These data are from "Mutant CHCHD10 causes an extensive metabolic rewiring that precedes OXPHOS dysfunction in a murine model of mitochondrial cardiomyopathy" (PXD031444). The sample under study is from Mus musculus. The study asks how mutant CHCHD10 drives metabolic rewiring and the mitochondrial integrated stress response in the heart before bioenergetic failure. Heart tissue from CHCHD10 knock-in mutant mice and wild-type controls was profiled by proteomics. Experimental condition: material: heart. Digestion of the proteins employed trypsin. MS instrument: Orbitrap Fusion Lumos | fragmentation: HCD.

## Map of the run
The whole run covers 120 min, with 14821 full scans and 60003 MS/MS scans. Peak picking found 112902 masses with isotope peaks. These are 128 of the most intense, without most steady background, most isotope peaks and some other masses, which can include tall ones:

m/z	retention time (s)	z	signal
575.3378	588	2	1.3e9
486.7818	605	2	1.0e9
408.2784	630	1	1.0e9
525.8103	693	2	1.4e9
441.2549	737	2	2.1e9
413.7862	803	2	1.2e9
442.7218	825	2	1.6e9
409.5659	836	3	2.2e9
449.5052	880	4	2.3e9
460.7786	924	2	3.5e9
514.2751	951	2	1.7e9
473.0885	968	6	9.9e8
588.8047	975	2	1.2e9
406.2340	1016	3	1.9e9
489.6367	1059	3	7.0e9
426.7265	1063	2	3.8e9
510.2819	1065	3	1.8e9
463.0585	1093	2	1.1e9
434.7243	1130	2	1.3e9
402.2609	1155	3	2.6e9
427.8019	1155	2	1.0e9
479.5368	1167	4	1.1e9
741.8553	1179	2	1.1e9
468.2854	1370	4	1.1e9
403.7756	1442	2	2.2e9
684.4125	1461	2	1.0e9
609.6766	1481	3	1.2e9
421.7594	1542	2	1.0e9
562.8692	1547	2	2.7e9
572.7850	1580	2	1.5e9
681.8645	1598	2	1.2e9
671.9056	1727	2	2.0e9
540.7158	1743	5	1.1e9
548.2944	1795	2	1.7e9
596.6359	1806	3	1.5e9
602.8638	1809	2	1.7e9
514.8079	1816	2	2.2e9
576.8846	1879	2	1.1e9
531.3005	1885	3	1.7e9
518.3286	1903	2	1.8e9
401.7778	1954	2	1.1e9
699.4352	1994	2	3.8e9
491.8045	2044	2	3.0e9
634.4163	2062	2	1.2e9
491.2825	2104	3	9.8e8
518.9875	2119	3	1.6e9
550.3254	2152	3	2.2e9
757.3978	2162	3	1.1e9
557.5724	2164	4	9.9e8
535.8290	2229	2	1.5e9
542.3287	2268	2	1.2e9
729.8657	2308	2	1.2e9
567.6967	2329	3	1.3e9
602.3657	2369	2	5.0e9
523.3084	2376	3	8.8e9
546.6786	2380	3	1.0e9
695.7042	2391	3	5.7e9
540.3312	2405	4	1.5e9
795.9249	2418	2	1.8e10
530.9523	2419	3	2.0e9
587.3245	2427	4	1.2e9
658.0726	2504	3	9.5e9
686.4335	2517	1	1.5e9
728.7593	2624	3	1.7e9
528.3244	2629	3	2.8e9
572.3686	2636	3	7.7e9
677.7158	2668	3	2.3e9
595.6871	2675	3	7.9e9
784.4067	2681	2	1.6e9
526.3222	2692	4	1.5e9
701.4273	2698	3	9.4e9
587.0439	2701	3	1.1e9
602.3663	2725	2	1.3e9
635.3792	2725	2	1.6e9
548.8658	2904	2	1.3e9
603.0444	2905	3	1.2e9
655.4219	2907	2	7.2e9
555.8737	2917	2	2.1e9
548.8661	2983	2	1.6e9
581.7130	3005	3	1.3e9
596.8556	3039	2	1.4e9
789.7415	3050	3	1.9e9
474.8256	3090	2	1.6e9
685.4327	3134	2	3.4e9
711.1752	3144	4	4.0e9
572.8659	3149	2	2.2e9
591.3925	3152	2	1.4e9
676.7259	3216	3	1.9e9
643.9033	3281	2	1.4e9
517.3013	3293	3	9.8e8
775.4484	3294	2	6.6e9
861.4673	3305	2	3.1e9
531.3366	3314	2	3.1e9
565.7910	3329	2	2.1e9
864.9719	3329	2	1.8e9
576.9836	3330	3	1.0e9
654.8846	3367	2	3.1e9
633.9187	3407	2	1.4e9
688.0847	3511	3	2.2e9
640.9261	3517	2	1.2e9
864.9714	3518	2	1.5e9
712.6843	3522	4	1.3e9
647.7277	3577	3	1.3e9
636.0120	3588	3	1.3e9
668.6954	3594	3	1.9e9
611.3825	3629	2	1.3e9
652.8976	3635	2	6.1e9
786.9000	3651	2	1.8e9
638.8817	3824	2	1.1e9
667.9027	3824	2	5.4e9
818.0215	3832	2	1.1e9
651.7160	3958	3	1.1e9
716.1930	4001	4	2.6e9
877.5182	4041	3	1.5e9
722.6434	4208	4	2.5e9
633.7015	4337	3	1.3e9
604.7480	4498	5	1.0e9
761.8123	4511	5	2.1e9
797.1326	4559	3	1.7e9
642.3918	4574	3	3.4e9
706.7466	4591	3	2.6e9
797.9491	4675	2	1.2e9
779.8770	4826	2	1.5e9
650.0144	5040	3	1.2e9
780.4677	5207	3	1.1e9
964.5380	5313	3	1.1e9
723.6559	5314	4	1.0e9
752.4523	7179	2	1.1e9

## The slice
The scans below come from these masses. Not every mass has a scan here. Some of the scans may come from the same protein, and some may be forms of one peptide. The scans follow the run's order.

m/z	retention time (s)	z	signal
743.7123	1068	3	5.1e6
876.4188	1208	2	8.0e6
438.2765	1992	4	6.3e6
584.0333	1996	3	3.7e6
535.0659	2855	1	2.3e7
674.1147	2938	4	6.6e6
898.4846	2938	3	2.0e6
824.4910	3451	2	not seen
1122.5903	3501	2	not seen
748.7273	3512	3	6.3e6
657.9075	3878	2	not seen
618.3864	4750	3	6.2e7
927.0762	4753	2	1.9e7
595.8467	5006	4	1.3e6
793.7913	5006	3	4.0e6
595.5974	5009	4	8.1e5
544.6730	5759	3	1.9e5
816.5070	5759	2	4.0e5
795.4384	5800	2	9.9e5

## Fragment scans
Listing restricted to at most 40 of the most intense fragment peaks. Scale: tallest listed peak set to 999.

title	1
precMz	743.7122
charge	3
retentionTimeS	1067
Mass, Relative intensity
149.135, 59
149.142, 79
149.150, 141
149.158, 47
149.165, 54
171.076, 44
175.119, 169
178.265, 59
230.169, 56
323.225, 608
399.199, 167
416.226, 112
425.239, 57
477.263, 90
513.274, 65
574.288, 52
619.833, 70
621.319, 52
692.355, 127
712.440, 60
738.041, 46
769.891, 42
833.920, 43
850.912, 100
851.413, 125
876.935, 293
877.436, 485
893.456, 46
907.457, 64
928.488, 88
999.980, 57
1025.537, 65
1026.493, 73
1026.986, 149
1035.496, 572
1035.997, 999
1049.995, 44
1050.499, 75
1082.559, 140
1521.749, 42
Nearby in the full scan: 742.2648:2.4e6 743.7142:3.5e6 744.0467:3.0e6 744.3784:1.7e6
Fragment assignments: 175.119 (y1) | 399.199 (y4-NH3) | 416.226 (y4) | 477.263 (b2) | 513.274 (y11++) | 574.288 (b9++) | 619.833 (y13++) | 621.319 (b4) | 692.355 (b5) | 738.041 (p-NH3+++) | 850.912 (b16++) | 851.413 (b16++ 13C) | 876.935 (y19++) | 877.436 (y19++ 13C) | 907.457 (b17++) | 928.488 (y10) | 1025.537 (y11) | 1082.559 (y12)
First choice: (tmtpro)-GDSGAP(ox)GERGPP(ox)GTAGIP(ox)GAR
Probability correct: 0.70
Alternatives: anything else 0.30

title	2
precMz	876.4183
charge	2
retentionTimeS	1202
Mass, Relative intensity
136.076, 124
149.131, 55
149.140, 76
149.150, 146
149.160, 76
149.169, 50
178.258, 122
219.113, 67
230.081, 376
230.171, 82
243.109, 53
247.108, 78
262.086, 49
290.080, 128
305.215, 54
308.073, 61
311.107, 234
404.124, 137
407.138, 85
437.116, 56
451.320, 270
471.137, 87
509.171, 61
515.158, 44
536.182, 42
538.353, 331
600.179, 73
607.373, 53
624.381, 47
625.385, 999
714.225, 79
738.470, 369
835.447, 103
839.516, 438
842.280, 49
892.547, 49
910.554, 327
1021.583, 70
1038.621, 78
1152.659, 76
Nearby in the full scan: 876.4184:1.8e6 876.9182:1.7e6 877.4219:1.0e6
Fragment assignments: nothing assigned
First choice: unassigned

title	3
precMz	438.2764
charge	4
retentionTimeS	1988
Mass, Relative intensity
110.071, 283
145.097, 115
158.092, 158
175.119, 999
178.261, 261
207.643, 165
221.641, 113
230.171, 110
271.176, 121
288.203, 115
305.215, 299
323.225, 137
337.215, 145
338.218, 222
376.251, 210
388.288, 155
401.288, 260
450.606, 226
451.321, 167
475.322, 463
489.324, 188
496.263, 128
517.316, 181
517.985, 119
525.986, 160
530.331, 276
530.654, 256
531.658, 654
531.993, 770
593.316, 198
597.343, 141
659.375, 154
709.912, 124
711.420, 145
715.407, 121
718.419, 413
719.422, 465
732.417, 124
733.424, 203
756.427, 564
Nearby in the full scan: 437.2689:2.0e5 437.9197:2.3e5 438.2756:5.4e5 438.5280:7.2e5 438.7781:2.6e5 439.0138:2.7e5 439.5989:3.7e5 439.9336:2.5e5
Fragment assignments: 158.092 (y1-NH3) | 175.119 (y1) | 271.176 (y2-NH3) | 288.203 (y2) | 305.215 (tag ion) | 401.288 (y3) | 450.606 (b6+++) | 489.324 (b3-NH3++) | 530.331 (y4) | 659.375 (y5) | 756.427 (y6)
First choice: (tmtpro)-RK(tmtpro)TPEELLR
Probability correct: 0.99

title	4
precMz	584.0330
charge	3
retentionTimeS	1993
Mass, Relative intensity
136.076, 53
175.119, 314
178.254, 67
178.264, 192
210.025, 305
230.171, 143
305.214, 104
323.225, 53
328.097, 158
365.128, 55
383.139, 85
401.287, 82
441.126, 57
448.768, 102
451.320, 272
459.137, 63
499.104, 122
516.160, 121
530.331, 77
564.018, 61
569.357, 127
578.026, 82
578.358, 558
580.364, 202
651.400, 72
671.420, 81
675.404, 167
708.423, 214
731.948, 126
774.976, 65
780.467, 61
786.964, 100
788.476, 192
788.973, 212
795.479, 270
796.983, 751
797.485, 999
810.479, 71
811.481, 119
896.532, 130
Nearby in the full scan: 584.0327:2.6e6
The same neutral mass as scan 3, in a different charge state and at about the same time. Shared peaks include scan 3's y1, y3 and y4.
Fragment assignments: 175.119 (y1) | 305.214 (tag ion) | 401.287 (y3) | 530.331 (y4) | 578.026 (p-H2O+++) | 578.358 (p-NH3+++) | 675.404 (b6++) | 731.948 (b7++)
First choice: (tmtpro)-RK(tmtpro)TPEELLR
Probability correct: 0.95

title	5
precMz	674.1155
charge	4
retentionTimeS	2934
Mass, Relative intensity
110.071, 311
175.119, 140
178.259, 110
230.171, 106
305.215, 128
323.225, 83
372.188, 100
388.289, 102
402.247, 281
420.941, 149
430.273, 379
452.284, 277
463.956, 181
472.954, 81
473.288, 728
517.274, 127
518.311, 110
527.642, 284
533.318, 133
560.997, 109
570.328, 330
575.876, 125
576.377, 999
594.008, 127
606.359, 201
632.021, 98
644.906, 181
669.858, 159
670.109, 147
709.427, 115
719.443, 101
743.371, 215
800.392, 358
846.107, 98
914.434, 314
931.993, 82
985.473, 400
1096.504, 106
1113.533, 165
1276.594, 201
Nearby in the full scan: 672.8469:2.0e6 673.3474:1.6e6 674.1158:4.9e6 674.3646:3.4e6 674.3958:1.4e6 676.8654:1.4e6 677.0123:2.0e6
Fragment assignments: 110.071 (H immonium) | 175.119 (y1) | 305.215 (tag ion) | 372.188 (y6++) | 402.247 (y3) | 430.273 (b6+++) | 452.284 (b1) | 473.288 (b7+++) | 517.274 (y4) | 527.642 (b8+++) | 570.328 (b9+++) | 576.377 (b5++) | 594.008 (b10+++) | 606.359 (b3) | 632.021 (b11+++) | 644.906 (b6++) | 669.858 (p-NH3++++) | 670.109 (p-NH3++++ 13C) | 709.427 (b7++) | 719.443 (b4) | 743.371 (y6) | 800.392 (y7) | 914.434 (y8) | 985.473 (y9) | 1096.504 (y10-NH3) | 1113.533 (y10) | 1276.594 (y11)
First choice: (tmtpro)-FPGIK(tmtpro)HEYQANGPEDLNR
Probability correct: 0.99

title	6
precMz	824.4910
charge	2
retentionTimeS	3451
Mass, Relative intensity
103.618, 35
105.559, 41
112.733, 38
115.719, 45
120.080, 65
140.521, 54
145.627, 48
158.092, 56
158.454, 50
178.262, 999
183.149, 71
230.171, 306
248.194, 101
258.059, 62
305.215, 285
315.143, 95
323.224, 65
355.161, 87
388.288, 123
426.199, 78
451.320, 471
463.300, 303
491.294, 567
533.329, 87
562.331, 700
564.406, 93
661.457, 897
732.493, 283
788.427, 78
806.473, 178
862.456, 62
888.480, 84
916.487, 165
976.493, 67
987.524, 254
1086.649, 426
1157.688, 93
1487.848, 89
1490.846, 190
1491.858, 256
Fragment assignments: 305.215 (tag ion) | 355.161 (internal PEQ) | 426.199 (internal APEQ) | 451.320 (y1) | 463.300 (a1) | 491.294 (b1) | 562.331 (b2) | 564.406 (y2) | 661.457 (y3) | 732.493 (y4) | 788.427 (b4) | 916.487 (b5) | 987.524 (b6) | 1086.649 (y7) | 1157.688 (y8)
First choice: (tmtpro)-WAPEQAPLK(tmtpro)
Probability correct: 0.99

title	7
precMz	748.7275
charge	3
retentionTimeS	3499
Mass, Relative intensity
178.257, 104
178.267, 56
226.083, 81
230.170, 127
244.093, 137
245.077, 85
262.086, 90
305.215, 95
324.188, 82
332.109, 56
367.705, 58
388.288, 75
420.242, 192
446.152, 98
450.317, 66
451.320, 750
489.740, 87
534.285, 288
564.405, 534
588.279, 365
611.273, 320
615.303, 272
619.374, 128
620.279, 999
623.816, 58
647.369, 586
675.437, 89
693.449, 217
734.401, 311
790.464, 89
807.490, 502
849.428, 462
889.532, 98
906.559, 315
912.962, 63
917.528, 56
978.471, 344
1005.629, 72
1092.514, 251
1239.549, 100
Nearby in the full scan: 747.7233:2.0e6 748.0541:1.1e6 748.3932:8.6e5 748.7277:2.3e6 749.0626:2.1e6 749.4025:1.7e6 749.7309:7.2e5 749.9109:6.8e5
Fragment assignments: 226.083 (internal EN-H2O) | 244.093 (internal EN) | 245.077 (internal DE) | 262.086 (internal NM(ox)) | 305.215 (tag ion) | 332.109 (internal SDE) | 420.242 (b1) | 446.152 (internal SDEN) | 451.320 (y1) | 534.285 (b2) | 564.405 (y2) | 619.374 (a3) | 647.369 (b3) | 675.437 (y3-H2O) | 693.449 (y3) | 734.401 (b4) | 790.464 (y4-NH3) | 807.490 (y4) | 849.428 (b5) | 889.532 (y5-NH3) | 906.559 (y5) | 978.471 (b6) | 1005.629 (y6) | 1092.514 (b7) | 1239.549 (b8)
First choice: (tmtpro)-DNISDENM(ox)VVNELK(tmtpro)
Probability correct: 0.99

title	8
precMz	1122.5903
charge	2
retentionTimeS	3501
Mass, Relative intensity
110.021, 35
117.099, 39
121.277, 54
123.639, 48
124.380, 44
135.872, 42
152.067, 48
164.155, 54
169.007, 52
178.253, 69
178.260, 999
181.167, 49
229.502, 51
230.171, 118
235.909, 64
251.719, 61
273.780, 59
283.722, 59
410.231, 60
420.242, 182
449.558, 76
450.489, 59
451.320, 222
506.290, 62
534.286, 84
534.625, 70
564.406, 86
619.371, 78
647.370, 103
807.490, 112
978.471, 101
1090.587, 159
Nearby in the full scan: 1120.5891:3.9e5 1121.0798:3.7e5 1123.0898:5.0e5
Same neutral mass as scan 7, at another charge and at about the same time. Shared peaks include scan 7's b1, b2, b3, b6, y1, y2 and y4.
Fragment assignments: 420.242 (b1) | 451.320 (y1) | 506.290 (a2) | 534.286 (b2) | 564.406 (y2) | 619.371 (a3) | 647.370 (b3) | 807.490 (y4) | 978.471 (b6) | 1090.587 (p-CH4SO++)
First choice: (tmtpro)-DNISDENM(ox)VVNELK(tmtpro)
Probability correct: 0.99

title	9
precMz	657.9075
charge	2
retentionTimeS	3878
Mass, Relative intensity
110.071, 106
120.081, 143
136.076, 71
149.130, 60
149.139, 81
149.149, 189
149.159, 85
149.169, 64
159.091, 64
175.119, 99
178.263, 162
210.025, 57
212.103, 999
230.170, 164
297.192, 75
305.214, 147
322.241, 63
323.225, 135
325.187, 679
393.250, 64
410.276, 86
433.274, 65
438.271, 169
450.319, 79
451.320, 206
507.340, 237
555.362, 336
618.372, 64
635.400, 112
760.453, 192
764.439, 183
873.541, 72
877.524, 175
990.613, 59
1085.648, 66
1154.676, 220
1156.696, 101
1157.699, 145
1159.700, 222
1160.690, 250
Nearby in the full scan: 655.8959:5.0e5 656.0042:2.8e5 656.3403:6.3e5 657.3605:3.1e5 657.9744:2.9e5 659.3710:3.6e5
Fragment assignments: 175.119 (y1) | 305.214 (tag ion) | 433.274 (b1) | 555.362 (y5) | 760.453 (b4) | 873.541 (b5)
First choice: (tmtpro)-QVLDLVAPR
Probability correct: 0.90

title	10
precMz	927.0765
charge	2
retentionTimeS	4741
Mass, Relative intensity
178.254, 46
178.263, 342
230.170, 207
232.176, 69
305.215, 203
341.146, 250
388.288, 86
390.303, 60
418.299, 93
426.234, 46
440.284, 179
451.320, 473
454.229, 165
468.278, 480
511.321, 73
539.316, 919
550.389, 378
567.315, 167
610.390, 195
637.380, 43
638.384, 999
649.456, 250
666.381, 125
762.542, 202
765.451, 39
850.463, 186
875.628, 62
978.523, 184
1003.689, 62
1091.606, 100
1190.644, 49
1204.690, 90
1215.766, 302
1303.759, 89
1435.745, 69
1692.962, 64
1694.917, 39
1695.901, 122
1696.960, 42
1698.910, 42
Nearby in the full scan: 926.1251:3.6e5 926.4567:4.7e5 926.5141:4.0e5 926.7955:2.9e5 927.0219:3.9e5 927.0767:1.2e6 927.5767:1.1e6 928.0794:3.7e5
Fragment assignments: 305.215 (tag ion) | 341.146 (internal PDQ) | 440.284 (a1) | 451.320 (y1) | 454.229 (internal PDQI) | 468.278 (b1) | 511.321 (a2) | 539.316 (b2) | 550.389 (y2) | 567.315 (internal PDQIL) | 610.390 (a3) | 638.384 (b3) | 649.456 (y3) | 666.381 (internal PDQILV) | 762.542 (y4) | 850.463 (b5) | 875.628 (y5) | 978.523 (b6) | 1003.689 (y6) | 1091.606 (b7) | 1204.690 (b8) | 1215.766 (y8) | 1303.759 (b9)
First choice: (tmtpro)-YAVPDQILVVK(tmtpro)
Probability correct: 0.99

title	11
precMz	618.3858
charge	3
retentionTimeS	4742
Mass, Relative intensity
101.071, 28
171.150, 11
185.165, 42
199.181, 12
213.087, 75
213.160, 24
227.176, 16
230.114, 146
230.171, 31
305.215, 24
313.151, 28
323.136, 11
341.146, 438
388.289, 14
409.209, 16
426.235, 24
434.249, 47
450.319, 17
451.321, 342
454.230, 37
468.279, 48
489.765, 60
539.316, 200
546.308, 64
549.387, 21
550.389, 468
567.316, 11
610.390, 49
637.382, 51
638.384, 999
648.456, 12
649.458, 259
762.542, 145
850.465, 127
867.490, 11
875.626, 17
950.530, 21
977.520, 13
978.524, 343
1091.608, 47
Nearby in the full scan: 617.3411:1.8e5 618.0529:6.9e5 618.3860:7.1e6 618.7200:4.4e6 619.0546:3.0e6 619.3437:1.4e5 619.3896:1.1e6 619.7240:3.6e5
The same neutral mass as scan 10, at another charge and at about the same time. Recurring here: scan 10's b5, b6, b7, y1, y2, y3, y4 and y5.
Fragment assignments: 101.071 (Q immonium) | 185.165 (internal LV-CO) | 199.181 (internal IL-CO) | 213.087 (internal PD) | 213.160 (internal LV) | 227.176 (internal IL) | 305.215 (tag ion) | 341.146 (internal PDQ) | 451.321 (y1) | 454.230 (internal PDQI) | 468.279 (b1) | 539.316 (b2) | 550.389 (y2) | 567.316 (internal PDQIL) | 610.390 (a3) | 638.384 (b3) | 649.458 (y3) | 762.542 (y4) | 850.465 (b5) | 875.626 (y5) | 950.530 (a6) | 978.524 (b6) | 1091.608 (b7)
First choice: (tmtpro)-YAVPDQILVVK(tmtpro)
Probability correct: 0.99

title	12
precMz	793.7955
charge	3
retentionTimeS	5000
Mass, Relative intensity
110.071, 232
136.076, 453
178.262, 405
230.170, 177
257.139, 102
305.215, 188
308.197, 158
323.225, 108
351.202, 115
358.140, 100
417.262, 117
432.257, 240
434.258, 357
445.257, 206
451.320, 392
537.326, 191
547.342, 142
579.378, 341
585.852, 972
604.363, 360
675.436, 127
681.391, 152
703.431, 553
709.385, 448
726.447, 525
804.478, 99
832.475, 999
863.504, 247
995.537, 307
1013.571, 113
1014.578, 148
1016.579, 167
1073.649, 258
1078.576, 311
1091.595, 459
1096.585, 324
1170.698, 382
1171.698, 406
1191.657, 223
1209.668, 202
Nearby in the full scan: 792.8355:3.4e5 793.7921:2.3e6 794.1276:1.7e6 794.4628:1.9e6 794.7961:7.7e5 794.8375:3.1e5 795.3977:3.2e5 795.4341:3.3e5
Fragment assignments: 110.071 (H immonium) | 136.076 (Y immonium) | 305.215 (tag ion) | 308.197 (internal LPP) | 432.257 (y4++) | 434.258 (b1) | 445.257 (internal PPLH) | 451.320 (y1) | 537.326 (y6++) | 547.342 (b2) | 579.378 (y2) | 585.852 (y7++) | 604.363 (b3) | 675.436 (a4) | 703.431 (b4) | 726.447 (y3) | 804.478 (a5) | 832.475 (b5) | 863.504 (y4) | 995.537 (b6) | 1073.649 (y6) | 1078.576 (b7-H2O) | 1096.585 (b7) | 1170.698 (y7) | 1171.698 (y7 13C) | 1191.657 (b8-H2O) | 1209.668 (b8)
First choice: (tmtpro)-ELGVEYTLPPLHFQK(tmtpro)
Probability correct: 0.99

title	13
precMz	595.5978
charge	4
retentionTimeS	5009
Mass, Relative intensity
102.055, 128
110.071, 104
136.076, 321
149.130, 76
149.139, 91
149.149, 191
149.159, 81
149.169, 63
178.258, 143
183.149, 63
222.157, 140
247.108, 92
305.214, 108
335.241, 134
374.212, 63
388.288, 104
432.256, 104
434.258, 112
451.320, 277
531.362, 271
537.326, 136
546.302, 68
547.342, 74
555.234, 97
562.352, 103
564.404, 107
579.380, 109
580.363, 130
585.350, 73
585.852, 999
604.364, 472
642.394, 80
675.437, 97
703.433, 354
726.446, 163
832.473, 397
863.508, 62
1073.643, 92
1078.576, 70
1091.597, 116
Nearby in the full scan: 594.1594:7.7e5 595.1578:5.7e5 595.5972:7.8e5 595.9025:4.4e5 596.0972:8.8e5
The same neutral mass as scan 12, in a different charge state and at about the same time. Recurring here: that scan's y1, y2, y3, y4, y4++, y6, y6++ and y7++.
Fragment assignments: 102.055 (E immonium) | 110.071 (H immonium) | 136.076 (Y immonium) | 305.214 (tag ion) | 432.256 (y4++) | 434.258 (b1) | 451.320 (y1) | 537.326 (y6++) | 547.342 (b2) | 562.352 (y2-NH3) | 579.380 (y2) | 585.852 (y7++) | 604.364 (b3) | 642.394 (y8++) | 675.437 (a4) | 703.433 (b4) | 726.446 (y3) | 832.473 (b5) | 863.508 (y4) | 1073.643 (y6) | 1078.576 (b7-H2O)
First choice: (tmtpro)-ELGVEYTLPPLHFQK(tmtpro)
Probability correct: 0.99

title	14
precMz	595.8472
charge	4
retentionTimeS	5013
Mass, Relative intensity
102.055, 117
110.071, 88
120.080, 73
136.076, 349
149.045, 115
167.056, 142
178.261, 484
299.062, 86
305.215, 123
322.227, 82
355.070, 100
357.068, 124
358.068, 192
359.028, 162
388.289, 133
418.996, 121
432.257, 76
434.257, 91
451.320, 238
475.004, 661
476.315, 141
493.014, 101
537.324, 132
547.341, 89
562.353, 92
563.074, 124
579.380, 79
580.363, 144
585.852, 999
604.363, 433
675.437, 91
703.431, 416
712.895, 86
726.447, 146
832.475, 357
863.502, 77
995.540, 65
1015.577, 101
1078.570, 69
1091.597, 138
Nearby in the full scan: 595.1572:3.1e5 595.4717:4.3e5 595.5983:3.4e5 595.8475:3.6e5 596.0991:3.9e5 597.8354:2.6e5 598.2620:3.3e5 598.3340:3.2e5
Fragment assignments: 102.055 (E immonium) | 110.071 (H immonium) | 120.080 (F immonium) | 136.076 (Y immonium) | 305.215 (tag ion) | 432.257 (y4++) | 434.257 (b1) | 451.320 (y1) | 537.324 (y6++) | 547.341 (b2) | 562.353 (y2-NH3) | 579.380 (y2) | 585.852 (y7++) | 604.363 (b3) | 675.437 (a4) | 703.431 (b4) | 726.447 (y3) | 832.475 (b5) | 863.502 (y4) | 995.540 (b6) | 1078.570 (b7-H2O)
First choice: (tmtpro)-ELGVEYTLPPLHFQK(tmtpro) picked at isotope +1
Probability correct: 0.99

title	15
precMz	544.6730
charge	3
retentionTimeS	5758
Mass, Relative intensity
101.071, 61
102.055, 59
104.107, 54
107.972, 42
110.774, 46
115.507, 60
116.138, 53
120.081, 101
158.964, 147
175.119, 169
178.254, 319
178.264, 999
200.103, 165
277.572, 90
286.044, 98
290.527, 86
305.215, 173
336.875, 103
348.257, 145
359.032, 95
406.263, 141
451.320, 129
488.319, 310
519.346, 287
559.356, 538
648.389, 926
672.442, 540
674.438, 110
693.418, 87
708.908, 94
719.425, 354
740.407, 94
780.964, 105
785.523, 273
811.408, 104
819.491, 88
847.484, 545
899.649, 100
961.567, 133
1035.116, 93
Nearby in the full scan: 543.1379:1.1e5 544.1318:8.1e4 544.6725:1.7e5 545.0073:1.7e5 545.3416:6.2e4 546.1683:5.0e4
Fragment assignments: 101.071 (Q immonium) | 102.055 (E immonium) | 175.119 (y1) | 200.103 (internal AQ) | 305.215 (tag ion) | 406.263 (b1) | 488.319 (y4) | 519.346 (b2) | 559.356 (y5) | 648.389 (b3) | 672.442 (y6) | 719.425 (b4) | 785.523 (y7) | 819.491 (a5) | 847.484 (b5)
First choice: (tmtpro)-TLEAQIIALTVR
Probability correct: 0.99

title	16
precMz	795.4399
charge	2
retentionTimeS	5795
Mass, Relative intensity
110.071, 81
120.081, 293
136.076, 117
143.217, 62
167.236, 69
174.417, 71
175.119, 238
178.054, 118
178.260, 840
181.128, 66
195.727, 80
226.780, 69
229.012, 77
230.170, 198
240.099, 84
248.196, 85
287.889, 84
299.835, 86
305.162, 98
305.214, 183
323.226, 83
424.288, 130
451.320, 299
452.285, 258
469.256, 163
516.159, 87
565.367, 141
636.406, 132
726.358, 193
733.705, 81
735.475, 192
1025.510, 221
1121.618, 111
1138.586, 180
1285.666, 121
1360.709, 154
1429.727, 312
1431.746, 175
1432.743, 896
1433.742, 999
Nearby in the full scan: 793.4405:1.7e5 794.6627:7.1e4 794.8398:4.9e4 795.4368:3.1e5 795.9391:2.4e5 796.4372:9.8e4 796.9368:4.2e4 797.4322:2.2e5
Fragment assignments: 120.081 (F immonium) | 175.119 (y1) | 305.162 (y2-NH3) | 305.214 (tag ion) | 424.288 (a1) | 452.285 (b1) | 469.256 (y3) | 565.367 (b2) | 636.406 (b3) | 726.358 (y5) | 735.475 (b4) | 1025.510 (y8) | 1121.618 (b7) | 1138.586 (y9)
First choice: (tmtpro)-FIAVEQEFFR
Probability correct: 0.99

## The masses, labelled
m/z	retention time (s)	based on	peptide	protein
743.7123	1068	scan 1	(tmtpro)-GDSGAP(ox)GERGPP(ox)GTAGIP(ox)GAR (uncertain)	Col3a1, if the peptide is right
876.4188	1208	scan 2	unlabelled	-
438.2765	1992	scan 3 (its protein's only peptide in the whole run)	(tmtpro)-RK(tmtpro)TPEELLR	Chmp2a (rests on one peptide)
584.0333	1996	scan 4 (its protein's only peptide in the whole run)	(tmtpro)-RK(tmtpro)TPEELLR	Chmp2a (rests on one peptide)
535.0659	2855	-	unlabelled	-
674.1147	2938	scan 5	(tmtpro)-FPGIK(tmtpro)HEYQANGPEDLNR	Dstn
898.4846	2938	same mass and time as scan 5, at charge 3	(tmtpro)-FPGIK(tmtpro)HEYQANGPEDLNR	Dstn
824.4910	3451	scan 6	(tmtpro)-WAPEQAPLK(tmtpro)	Dstn
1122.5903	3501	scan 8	(tmtpro)-DNISDENM(ox)VVNELK(tmtpro)	Acss1
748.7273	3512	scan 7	(tmtpro)-DNISDENM(ox)VVNELK(tmtpro)	Acss1
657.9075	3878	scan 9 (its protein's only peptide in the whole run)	(tmtpro)-QVLDLVAPR	Ppp2r3d (rests on one peptide)
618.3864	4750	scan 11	(tmtpro)-YAVPDQILVVK(tmtpro)	Acss1
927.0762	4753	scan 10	(tmtpro)-YAVPDQILVVK(tmtpro)	Acss1
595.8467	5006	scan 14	(tmtpro)-ELGVEYTLPPLHFQK(tmtpro) picked at isotope +1	Mrps15
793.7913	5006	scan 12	(tmtpro)-ELGVEYTLPPLHFQK(tmtpro)	Mrps15
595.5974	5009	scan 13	(tmtpro)-ELGVEYTLPPLHFQK(tmtpro)	Mrps15
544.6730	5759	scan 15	(tmtpro)-TLEAQIIALTVR	Mrps15
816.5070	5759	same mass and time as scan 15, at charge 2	(tmtpro)-TLEAQIIALTVR	Mrps15
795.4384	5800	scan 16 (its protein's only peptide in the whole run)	(tmtpro)-FIAVEQEFFR	Man2b2 (rests on one peptide)

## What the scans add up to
- Scans 5 and 6: 2 peptides of Destrin (Dstn, Q9R0P5). These scans cover residues 104-112 and 128-145 of its 165 residues.
- Scans 7, 8, 10 and 11: 2 peptides of Acetyl-coenzyme A synthetase 2-like, mitochondrial (Acss1, Q99NB1). These scans cover residues 593-606 and 616-626 of its 682 residues.
- Scans 12, 13, 14 and 15: 2 peptides of Small ribosomal subunit protein uS15m (Mrps15, Q9DC71). These scans cover residues 125-136 and 185-199 of its 258 residues.